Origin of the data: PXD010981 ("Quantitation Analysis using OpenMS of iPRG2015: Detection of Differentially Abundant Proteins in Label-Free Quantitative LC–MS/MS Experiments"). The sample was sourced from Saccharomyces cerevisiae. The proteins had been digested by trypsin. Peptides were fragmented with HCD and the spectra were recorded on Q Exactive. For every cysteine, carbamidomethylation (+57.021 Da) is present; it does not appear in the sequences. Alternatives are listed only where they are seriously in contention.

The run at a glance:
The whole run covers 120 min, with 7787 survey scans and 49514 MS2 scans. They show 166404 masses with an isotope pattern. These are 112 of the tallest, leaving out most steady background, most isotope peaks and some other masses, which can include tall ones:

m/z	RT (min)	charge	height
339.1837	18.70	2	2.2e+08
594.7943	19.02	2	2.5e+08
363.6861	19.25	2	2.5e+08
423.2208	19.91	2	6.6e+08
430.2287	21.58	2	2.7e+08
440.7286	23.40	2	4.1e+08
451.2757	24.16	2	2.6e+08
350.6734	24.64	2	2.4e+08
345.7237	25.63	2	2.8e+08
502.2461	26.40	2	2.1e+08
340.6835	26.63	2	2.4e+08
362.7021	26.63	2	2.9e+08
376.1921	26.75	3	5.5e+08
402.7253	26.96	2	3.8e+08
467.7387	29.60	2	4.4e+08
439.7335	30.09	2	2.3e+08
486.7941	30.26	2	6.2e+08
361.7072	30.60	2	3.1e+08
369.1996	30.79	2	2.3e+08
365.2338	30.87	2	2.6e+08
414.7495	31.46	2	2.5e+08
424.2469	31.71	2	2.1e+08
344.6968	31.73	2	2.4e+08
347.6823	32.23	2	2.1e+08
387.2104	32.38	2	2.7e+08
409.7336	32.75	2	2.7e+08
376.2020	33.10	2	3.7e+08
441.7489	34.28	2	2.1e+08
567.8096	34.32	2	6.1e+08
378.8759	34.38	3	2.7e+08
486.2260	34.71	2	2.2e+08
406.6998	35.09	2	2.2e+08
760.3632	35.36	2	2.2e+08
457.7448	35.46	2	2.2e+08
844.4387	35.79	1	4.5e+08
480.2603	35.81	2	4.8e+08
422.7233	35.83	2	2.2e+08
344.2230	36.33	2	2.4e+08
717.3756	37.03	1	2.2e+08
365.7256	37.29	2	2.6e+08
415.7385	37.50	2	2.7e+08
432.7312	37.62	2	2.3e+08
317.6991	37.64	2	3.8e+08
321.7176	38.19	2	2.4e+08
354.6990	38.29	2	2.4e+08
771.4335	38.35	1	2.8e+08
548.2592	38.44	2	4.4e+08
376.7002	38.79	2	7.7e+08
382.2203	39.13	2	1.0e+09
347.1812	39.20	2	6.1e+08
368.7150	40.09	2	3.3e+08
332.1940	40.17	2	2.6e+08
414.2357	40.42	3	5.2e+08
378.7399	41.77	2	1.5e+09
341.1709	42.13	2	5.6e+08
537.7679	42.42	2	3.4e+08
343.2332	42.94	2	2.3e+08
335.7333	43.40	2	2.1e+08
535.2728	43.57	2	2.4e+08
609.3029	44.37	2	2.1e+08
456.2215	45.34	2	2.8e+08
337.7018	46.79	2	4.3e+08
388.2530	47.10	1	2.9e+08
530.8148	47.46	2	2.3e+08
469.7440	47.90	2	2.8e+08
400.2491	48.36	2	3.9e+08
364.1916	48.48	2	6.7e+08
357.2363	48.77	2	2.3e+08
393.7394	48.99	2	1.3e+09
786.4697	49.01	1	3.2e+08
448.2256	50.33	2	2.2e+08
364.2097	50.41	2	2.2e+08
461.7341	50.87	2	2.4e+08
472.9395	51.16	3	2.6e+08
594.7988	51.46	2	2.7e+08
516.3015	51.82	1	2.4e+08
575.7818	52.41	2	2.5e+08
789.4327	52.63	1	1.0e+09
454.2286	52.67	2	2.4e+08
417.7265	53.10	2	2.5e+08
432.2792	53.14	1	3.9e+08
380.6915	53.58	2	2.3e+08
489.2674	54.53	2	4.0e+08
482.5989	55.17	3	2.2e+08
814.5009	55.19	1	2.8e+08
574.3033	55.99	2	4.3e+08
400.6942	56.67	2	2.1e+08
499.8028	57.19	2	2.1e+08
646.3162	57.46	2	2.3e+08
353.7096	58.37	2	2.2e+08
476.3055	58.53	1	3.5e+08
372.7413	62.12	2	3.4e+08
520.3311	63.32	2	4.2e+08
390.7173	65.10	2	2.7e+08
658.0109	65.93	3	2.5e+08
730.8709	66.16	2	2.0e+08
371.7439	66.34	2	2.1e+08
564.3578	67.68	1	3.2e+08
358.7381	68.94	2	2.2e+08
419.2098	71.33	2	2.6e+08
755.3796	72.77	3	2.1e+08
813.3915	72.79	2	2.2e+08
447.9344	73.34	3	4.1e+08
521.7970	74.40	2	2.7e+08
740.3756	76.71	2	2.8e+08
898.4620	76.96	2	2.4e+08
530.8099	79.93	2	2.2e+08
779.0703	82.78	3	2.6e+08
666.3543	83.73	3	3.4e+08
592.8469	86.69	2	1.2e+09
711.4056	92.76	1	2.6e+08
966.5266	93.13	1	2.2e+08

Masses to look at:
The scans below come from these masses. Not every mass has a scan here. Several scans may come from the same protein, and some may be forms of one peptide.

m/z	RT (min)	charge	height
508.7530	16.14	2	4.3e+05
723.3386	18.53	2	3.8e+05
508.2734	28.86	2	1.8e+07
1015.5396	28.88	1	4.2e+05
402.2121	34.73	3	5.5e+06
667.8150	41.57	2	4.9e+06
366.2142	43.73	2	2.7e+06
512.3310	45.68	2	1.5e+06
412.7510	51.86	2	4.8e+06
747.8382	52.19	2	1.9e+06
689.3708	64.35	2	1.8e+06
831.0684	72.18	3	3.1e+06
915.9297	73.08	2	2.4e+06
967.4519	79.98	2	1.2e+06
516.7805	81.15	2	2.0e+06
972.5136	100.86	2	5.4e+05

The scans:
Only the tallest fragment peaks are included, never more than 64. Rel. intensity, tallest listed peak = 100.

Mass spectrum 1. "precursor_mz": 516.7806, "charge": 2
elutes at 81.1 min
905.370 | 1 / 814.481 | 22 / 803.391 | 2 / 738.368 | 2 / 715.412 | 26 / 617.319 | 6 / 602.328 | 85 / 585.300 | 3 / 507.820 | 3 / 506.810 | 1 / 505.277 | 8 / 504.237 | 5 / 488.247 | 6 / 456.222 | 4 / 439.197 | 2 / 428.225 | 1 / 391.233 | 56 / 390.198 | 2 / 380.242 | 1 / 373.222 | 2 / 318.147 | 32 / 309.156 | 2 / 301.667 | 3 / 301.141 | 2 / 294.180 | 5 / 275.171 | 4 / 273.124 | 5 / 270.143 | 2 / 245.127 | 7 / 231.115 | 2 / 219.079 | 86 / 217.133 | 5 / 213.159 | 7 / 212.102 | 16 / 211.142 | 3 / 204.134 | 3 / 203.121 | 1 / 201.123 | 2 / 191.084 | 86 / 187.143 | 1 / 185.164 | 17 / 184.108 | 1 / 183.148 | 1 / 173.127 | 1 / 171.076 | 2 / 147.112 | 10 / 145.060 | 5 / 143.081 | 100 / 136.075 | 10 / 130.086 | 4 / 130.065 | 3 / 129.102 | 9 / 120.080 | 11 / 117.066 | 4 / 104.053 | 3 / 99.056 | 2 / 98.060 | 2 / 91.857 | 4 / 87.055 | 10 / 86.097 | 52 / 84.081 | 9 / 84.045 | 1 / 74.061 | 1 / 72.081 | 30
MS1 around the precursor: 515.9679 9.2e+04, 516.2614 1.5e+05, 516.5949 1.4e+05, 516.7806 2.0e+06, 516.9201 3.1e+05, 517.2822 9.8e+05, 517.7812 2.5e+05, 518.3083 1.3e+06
Assignment: SMVIPNPFK [0.99]
Protein: Chitin biosynthesis protein CHS5 (CHS5, Q12114)
Assigned peaks:
147.11 → y1
294.18 → y2
391.23 → y3
505.28 → y4
602.33 → y5
301.67 → y5^2+
715.41 → y6
814.48 → y7
219.08 → b2
318.15 → b3
129.10 → y1-18
130.09 → y1-17
373.22 → y3-18
488.25 → y4-17
585.30 → y5-17
191.08 → a2
183.15 → internal IP-28
184.11 → internal PN-28
185.16 → internal VI-28
203.12 → internal MV-28
211.14 → internal IP
212.10 → internal PN
213.16 → internal VI
217.13 → internal PF-28
231.12 → internal MV
245.13 → internal PF
309.16 → internal PNP
456.22 → internal PNPF
72.08 → immonium V
84.08 → immonium K-17
86.10 → immonium L/I
87.06 → immonium N
104.05 → immonium M
120.08 → immonium F

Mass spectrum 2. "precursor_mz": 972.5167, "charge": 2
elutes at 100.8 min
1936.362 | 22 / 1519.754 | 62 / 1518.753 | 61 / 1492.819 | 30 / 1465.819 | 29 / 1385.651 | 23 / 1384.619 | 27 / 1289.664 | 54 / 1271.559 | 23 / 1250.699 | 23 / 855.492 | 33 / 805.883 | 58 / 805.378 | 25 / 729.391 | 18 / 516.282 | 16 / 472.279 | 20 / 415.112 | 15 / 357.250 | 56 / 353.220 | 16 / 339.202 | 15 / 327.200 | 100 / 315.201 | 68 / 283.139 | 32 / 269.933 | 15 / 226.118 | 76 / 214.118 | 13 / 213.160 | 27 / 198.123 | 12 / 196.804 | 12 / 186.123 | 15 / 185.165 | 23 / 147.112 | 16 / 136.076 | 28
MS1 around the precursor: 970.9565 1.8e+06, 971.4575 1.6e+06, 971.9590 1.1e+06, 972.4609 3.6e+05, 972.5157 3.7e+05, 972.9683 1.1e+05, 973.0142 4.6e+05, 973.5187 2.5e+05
Assignment: IVNVTQTSCVLAWDPLK [0.99]
Protein: Chitin biosynthesis protein CHS5 (CHS5, Q12114)
Assigned peaks:
147.11 → y1
357.25 → y3
472.28 → y4
729.39 → y6
1289.66 → y11
1518.75 → y13
213.16 → b2
327.20 → b3
185.17 → a2
1519.75 → y13 iso1

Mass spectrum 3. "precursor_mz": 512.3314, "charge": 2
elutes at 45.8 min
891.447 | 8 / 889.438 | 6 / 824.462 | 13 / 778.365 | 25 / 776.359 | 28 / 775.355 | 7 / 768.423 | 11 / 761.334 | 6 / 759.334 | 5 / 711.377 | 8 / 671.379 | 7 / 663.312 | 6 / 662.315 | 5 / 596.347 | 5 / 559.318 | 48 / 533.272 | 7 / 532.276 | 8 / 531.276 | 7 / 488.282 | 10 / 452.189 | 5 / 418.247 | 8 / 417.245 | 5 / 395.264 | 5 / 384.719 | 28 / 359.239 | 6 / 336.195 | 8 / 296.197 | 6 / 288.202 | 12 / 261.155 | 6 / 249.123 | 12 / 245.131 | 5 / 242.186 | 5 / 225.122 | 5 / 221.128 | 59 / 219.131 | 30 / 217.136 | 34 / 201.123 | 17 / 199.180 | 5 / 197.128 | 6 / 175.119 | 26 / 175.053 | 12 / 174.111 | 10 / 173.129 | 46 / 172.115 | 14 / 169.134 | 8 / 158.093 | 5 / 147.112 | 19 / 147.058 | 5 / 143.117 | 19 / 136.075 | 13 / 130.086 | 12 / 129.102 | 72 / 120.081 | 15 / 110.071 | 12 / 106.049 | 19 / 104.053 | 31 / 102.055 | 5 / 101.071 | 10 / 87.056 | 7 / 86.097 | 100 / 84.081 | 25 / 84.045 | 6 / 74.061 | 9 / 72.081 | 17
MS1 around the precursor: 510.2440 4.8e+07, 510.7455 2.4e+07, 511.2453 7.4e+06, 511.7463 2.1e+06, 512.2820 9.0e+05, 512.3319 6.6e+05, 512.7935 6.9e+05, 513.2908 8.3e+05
Assignment: KAVPPSLALK [0.30]
Protein: Oxysterol-binding protein homolog 2 (OSH2, Q12451), if the peptide is right
Assigned peaks:
147.11 → y1
129.10 → y1-18
130.09 → y1-17
242.19 → y2-18
72.08 → immonium V
84.08 → immonium K-17
86.10 → immonium L/I

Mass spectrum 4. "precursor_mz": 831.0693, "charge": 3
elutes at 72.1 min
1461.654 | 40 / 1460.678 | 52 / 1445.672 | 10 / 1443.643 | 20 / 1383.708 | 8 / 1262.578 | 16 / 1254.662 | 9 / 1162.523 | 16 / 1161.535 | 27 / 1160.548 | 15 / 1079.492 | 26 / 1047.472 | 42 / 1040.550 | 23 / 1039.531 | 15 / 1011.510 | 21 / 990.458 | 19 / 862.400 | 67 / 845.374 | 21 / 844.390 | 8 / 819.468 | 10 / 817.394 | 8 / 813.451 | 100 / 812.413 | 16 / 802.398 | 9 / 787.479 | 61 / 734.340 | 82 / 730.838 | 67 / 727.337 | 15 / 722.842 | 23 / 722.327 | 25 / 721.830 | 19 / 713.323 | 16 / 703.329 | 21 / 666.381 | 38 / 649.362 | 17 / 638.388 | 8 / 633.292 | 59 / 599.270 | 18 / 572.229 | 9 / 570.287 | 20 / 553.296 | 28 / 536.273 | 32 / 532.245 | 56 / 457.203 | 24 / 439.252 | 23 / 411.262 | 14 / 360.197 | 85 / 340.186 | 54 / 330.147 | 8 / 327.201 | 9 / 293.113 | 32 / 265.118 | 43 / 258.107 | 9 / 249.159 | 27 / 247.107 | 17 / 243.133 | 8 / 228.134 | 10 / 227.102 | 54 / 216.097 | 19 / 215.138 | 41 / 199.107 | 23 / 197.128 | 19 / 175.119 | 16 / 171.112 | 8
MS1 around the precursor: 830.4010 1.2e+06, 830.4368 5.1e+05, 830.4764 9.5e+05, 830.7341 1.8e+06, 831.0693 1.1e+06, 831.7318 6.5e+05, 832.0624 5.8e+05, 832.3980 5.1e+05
Assignment: unknown

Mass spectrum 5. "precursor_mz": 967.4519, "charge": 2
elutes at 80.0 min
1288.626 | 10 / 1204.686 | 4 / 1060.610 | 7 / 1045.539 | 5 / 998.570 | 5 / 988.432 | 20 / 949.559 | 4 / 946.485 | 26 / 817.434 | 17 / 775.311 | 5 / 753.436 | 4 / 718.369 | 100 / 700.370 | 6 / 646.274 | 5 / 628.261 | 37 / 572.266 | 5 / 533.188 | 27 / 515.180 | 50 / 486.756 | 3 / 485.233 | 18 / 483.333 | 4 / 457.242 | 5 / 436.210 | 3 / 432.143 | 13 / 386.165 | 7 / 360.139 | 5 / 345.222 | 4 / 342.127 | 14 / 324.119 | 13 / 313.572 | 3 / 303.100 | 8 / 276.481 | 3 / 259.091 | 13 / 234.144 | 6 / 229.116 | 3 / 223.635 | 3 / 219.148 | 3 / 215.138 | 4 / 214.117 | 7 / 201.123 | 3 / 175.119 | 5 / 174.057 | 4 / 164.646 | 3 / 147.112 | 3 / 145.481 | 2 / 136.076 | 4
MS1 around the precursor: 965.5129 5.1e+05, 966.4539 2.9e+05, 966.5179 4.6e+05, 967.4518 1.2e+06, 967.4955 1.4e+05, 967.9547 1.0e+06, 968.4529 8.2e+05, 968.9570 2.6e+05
Assignment: [Acetyl]-MEETIENVEVPSSNVSK [0.99]
Protein: Nucleolar protein 4 (NOP4, P37838)
Assigned peaks:
147.11 → y1
234.14 → y2
718.37 → y7
817.43 → y8
946.49 → y9
1045.54 → y10
1288.63 → y12
174.06 → b1
303.10 → b2
432.14 → b3
533.19 → b4
646.27 → b5
775.31 → b6
988.43 → b8
700.37 → y7-18
515.18 → b4-18
628.26 → b5-18
201.12 → internal VE-28
214.12 → internal NV
215.14 → internal TI
229.12 → internal VE
259.09 → internal EE
342.13 → internal EET-18
360.14 → internal EET
386.17 → internal PSSN
485.23 → internal PSSNV
572.27 → internal PSSNVS

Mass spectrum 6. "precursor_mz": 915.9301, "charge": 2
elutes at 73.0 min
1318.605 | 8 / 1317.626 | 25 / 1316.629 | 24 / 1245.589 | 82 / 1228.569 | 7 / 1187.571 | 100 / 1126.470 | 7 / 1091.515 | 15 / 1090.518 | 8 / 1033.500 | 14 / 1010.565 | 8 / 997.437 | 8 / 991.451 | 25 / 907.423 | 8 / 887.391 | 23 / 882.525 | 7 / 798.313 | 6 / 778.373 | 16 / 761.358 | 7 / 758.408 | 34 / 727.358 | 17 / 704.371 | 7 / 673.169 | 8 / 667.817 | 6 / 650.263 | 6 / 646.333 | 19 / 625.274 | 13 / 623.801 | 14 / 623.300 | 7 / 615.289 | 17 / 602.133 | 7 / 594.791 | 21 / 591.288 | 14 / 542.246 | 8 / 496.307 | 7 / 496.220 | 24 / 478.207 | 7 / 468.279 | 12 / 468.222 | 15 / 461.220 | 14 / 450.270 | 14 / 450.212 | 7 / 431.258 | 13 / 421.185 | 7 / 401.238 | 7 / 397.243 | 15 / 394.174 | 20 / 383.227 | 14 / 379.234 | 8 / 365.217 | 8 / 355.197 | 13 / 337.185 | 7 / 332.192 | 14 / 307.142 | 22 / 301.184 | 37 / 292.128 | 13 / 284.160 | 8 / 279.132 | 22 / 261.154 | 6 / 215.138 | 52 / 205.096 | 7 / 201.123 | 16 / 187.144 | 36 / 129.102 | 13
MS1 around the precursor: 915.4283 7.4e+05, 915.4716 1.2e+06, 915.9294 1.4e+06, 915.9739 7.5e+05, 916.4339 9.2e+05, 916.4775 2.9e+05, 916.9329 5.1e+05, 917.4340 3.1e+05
Assignment: unknown

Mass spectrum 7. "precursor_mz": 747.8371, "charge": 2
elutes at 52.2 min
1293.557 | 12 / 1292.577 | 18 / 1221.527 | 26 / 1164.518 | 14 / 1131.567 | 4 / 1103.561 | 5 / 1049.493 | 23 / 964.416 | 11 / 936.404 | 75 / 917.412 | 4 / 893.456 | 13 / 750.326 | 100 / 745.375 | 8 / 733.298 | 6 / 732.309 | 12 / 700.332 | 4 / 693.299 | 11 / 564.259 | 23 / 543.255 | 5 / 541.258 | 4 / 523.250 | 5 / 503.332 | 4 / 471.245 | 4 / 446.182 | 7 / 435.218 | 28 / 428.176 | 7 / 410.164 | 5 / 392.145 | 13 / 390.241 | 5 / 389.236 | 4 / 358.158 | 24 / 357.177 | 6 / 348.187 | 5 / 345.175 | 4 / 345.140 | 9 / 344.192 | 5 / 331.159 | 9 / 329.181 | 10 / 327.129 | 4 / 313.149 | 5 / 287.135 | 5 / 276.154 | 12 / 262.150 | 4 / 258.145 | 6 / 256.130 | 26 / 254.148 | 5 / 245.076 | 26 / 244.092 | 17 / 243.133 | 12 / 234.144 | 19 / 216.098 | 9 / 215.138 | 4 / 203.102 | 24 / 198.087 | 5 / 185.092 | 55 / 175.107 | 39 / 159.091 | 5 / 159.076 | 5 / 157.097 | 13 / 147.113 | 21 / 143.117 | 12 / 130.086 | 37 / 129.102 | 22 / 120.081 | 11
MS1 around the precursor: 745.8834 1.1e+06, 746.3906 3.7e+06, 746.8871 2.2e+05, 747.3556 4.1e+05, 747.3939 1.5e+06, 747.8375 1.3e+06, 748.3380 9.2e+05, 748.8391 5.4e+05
Assignment: TTAGDLWGEESNSK [0.99]
Protein: Ribosome biogenesis protein NOP53 (NOP53, Q12080)
Assigned peaks:
147.11 → y1
234.14 → y2
348.19 → y3
435.22 → y4
564.26 → y5
693.30 → y6
750.33 → y7
936.40 → y8
1049.49 → y9
1164.52 → y10
1221.53 → y11
1292.58 → y12
203.10 → b2
331.16 → b4
446.18 → b5
129.10 → y1-18
130.09 → y1-17
732.31 → y7-18
733.30 → y7-17
185.09 → b2-18
256.13 → b3-18
313.15 → b4-18
428.18 → b5-18
541.26 → b6-18
175.11 → a2
244.09 → internal AGD
345.14 → internal TAGD
357.18 → internal AGDL
159.09 → immonium W

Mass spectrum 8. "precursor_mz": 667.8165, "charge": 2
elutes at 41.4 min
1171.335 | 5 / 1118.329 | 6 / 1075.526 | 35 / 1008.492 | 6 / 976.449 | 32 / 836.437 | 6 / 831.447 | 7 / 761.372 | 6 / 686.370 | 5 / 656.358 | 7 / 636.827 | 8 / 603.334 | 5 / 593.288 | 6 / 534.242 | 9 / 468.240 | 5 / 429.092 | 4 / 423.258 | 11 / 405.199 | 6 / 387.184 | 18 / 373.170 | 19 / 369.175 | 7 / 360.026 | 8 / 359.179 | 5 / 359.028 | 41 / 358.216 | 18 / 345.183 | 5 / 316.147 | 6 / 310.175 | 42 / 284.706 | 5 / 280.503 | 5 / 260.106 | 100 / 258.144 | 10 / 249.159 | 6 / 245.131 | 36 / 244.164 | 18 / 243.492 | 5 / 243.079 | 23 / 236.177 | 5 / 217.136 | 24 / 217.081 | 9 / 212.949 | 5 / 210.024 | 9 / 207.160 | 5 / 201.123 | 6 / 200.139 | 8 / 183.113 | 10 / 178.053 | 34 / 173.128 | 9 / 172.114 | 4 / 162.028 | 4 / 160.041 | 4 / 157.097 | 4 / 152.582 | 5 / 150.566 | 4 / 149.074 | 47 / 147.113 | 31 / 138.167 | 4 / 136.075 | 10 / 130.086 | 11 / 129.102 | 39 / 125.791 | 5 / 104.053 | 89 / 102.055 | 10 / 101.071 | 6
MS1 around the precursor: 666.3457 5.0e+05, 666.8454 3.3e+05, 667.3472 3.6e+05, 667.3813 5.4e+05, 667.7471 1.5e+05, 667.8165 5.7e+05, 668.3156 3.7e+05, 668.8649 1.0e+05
Assignment: MQVSQNLEEEK [0.99]
Protein: Chitin biosynthesis protein CHS5 (CHS5, Q12114)
Assigned peaks:
147.11 → y1
405.20 → y3
534.24 → y4
761.37 → y6
976.45 → y8
1075.53 → y9
260.11 → b2
359.18 → b3
129.10 → y1-18
130.09 → y1-17
258.14 → y2-18
387.18 → y3-18
593.29 → y10-18^2+
243.08 → b2-17
101.07 → immonium Q
102.06 → immonium E
104.05 → immonium M

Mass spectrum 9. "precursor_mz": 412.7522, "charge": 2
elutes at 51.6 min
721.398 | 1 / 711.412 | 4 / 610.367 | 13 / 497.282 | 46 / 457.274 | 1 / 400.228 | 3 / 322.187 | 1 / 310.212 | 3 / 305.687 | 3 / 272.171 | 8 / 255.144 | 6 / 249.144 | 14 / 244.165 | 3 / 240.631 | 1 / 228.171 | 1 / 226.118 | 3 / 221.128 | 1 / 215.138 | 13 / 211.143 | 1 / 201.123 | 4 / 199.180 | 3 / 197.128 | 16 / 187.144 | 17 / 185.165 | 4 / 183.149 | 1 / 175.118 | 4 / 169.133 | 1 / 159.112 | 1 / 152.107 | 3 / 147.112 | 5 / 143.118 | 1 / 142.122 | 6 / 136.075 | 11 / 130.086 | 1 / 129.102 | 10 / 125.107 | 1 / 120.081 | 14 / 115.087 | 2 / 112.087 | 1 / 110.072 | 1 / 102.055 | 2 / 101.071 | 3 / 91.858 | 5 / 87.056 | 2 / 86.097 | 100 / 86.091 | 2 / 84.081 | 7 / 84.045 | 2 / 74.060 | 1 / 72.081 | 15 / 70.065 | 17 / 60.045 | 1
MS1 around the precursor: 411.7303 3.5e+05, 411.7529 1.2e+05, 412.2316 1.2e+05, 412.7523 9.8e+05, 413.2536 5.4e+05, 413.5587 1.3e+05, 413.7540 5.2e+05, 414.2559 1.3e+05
Assignment: LTLPQPR [0.99]
Protein: Small nuclear ribonucleoprotein Sm D1 (SMD1, Q02260)
Assigned peaks:
175.12 → y1
272.17 → y2
400.23 → y3
497.28 → y4
249.14 → y4^2+
610.37 → y5
305.69 → y5^2+
711.41 → y6
215.14 → b2
255.14 → y2-17
240.63 → y4-17^2+
197.13 → b2-18
310.21 → b3-18
187.14 → a2
183.15 → internal LP-28
211.14 → internal LP
226.12 → internal PQ
70.07 → immonium P
74.06 → immonium T
84.05 → immonium Q-17
86.10 → immonium L/I
101.07 → immonium Q
112.09 → immonium R-17

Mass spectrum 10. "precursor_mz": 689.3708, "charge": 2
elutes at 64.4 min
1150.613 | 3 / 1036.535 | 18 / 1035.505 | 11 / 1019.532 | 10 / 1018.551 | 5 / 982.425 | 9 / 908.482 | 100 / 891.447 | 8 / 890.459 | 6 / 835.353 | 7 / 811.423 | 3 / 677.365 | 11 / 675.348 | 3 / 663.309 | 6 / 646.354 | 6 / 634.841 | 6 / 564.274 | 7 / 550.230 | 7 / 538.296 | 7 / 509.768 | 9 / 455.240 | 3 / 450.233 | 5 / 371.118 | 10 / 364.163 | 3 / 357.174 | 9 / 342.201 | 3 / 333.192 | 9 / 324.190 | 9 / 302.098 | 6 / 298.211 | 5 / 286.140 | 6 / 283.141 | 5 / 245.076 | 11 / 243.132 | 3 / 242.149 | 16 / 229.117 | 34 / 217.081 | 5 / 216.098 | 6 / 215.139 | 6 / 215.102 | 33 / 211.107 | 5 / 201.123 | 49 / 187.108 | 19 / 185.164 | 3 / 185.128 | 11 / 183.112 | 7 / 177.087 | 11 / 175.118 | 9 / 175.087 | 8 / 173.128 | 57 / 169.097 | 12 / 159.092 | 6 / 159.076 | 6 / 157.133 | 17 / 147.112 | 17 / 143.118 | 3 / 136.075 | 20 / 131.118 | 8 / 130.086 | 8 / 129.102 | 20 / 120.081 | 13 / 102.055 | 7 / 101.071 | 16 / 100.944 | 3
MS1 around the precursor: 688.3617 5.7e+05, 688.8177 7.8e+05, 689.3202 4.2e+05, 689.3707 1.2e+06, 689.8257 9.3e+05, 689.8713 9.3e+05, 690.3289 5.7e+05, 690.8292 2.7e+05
Assignment: EVIQPSSVSLYR [0.99]
Protein: Oxysterol-binding protein homolog 2 (OSH2, Q12451)
Assigned peaks:
175.12 → y1
538.30 → y4
811.42 → y7
908.48 → y8
1036.54 → y9
229.12 → b2
342.20 → b3
891.45 → y8-17
509.77 → y9-18^2+
211.11 → b2-18
324.19 → b3-18
102.06 → a1
201.12 → a2
101.07 → immonium Q
136.08 → immonium Y

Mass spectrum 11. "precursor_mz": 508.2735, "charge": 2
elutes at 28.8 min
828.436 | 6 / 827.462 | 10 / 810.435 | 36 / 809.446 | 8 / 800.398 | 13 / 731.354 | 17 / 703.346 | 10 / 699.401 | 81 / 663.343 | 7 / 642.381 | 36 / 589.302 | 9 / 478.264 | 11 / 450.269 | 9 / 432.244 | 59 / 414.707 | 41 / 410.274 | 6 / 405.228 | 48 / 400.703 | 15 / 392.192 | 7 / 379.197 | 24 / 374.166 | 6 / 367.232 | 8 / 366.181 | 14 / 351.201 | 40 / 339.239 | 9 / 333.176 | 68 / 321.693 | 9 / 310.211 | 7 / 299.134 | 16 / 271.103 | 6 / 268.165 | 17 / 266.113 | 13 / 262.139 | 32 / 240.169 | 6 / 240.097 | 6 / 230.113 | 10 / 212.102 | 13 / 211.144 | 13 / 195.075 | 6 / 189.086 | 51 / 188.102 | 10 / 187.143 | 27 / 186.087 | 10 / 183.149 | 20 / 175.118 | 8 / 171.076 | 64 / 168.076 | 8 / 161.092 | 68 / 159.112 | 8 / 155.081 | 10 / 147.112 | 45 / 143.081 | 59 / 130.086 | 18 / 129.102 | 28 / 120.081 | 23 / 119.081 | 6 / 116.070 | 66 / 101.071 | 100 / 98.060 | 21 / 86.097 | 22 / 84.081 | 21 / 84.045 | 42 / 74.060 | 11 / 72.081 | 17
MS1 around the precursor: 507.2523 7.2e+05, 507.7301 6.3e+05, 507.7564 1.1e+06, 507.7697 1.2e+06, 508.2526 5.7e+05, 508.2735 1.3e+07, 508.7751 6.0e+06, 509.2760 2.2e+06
Assignment: STQGPIVADK [0.99]
Protein: Proteasome subunit beta type-2 (PUP1, P25043)
Assigned peaks:
147.11 → y1
262.14 → y2
333.18 → y3
432.24 → y4
642.38 → y6
321.69 → y6^2+
699.40 → y7
827.46 → y8
189.09 → b2
374.17 → b4
129.10 → y1-18
130.09 → y1-17
809.45 → y8-18
810.44 → y8-17
405.23 → y8-18^2+
171.08 → b2-18
299.13 → b3-18
161.09 → a2
155.08 → internal GP
183.15 → internal PI-28
186.09 → internal QG
211.14 → internal PI
212.10 → internal TQ-18
230.11 → internal TQ
268.17 → internal GPI
310.21 → internal PIV
367.23 → internal GPIV
72.08 → immonium V
74.06 → immonium T
84.05 → immonium Q-17
84.08 → immonium K-17
86.10 → immonium L/I
101.07 → immonium Q

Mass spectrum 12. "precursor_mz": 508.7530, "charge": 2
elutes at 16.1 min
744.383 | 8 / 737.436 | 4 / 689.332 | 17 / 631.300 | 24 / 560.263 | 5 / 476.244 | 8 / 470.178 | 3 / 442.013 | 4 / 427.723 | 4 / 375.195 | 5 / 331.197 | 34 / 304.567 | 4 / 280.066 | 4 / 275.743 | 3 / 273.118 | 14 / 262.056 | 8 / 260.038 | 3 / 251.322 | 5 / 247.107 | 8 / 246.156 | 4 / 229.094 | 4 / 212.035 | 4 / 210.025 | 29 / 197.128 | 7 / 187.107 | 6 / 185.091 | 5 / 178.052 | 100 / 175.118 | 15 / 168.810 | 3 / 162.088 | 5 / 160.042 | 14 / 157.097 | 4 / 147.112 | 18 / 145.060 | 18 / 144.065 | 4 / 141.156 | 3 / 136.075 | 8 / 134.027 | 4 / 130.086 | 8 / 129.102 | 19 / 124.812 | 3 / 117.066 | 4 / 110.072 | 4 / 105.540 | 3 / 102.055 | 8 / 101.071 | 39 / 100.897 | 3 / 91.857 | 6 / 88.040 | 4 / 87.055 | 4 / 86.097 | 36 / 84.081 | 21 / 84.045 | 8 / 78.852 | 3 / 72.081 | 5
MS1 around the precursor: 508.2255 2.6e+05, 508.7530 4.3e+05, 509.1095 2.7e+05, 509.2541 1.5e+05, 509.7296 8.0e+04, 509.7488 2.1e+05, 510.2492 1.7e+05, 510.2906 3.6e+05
Assignment: SGQIANDPSK [0.99]
Protein: Small nuclear ribonucleoprotein Sm D1 (SMD1, Q02260)
Assigned peaks:
147.11 → y1
331.20 → y3
560.26 → y5
631.30 → y6
744.38 → y7
145.06 → b2
273.12 → b3
129.10 → y1-18
130.09 → y1-17
427.72 → y8-18^2+
117.07 → a2
84.05 → immonium Q-17
84.08 → immonium K-17
86.10 → immonium L/I
87.06 → immonium N
88.04 → immonium D
101.07 → immonium Q

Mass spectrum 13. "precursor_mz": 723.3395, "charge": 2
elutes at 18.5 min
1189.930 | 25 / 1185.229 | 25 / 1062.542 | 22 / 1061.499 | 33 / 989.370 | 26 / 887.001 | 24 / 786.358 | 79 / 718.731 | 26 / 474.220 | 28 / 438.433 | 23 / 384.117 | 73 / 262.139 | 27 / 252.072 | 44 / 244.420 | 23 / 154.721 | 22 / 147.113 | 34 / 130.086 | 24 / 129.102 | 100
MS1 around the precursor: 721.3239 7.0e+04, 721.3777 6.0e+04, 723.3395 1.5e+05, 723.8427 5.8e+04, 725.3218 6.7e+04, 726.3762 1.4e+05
Assignment: KEEATTPTNPDDK [0.90]
Protein: Nucleolar protein 4 (NOP4, P37838)
Assigned peaks:
147.11 → y1
262.14 → y2
474.22 → y4
786.36 → y7
129.10 → y1-18
130.09 → y1-17

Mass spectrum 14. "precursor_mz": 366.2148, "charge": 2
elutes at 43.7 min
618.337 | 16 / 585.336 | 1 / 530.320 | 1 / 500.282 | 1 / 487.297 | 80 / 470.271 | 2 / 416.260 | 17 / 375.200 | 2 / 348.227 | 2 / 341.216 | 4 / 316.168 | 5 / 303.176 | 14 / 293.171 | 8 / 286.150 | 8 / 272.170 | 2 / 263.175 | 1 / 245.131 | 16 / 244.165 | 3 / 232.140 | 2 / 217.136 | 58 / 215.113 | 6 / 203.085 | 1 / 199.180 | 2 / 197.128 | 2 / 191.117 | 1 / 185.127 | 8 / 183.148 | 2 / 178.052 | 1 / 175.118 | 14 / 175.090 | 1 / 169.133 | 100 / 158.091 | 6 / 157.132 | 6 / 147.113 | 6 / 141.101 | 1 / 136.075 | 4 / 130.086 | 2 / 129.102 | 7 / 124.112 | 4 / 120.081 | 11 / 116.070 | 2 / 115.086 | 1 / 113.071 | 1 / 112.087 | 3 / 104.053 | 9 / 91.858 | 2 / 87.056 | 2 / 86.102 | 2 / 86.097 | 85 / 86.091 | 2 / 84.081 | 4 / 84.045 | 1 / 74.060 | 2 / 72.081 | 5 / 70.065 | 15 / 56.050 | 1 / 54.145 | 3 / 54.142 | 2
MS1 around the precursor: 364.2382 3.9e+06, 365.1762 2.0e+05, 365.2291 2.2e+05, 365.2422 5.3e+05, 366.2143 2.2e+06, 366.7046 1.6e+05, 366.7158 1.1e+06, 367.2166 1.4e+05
Assignment: LMALAGR [0.99]
Protein: Ribosome biogenesis protein NOP53 (NOP53, Q12080)
Assigned peaks:
175.12 → y1
232.14 → y2
303.18 → y3
416.26 → y4
487.30 → y5
618.34 → y6
245.13 → b2
316.17 → b3
158.09 → y1-17
215.11 → y2-17
286.15 → y3-17
470.27 → y5-17
217.14 → a2
157.13 → internal AL-28
175.09 → internal MA-28
185.13 → internal AL
203.09 → internal MA
86.10 → immonium L/I
104.05 → immonium M
112.09 → immonium R-17

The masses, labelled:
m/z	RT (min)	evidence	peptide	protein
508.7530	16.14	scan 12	SGQIANDPSK	SMD1
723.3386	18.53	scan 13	KEEATTPTNPDDK	NOP4
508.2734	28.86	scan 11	STQGPIVADK	PUP1
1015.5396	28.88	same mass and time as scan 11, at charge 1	STQGPIVADK	PUP1
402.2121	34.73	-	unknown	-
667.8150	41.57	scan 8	MQVSQNLEEEK	CHS5
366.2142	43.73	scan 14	LMALAGR	NOP53
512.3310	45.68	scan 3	KAVPPSLALK (only a guess)	OSH2, if the peptide is right
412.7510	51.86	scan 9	LTLPQPR	SMD1
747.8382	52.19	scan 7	TTAGDLWGEESNSK	NOP53
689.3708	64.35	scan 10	EVIQPSSVSLYR	OSH2
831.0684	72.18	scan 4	unknown	-
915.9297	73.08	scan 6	unknown	-
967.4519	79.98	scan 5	[Acetyl]-MEETIENVEVPSSNVSK	NOP4
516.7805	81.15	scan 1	SMVIPNPFK	CHS5
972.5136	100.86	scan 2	IVNVTQTSCVLAWDPLK	CHS5

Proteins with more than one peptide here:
- Scans 1, 2 and 8: 3 peptides of Chitin biosynthesis protein CHS5 (CHS5, Q12114). These scans cover residues 47-57, 86-102 and 120-128 of its 671 residues.
- Scans 5 and 13: 2 peptides of Nucleolar protein 4 (NOP4, P37838). These scans cover residues 1-17 and 652-664 of its 685 residues.
- Scans 7 and 14: 2 peptides of Ribosome biogenesis protein NOP53 (NOP53, Q12080). These scans cover residues 127-133 and 152-165 of its 455 residues.
- Scans 9 and 12: 2 peptides of Small nuclear ribonucleoprotein Sm D1 (SMD1, Q02260). These scans cover residues 45-51 and 119-128 of its 146 residues.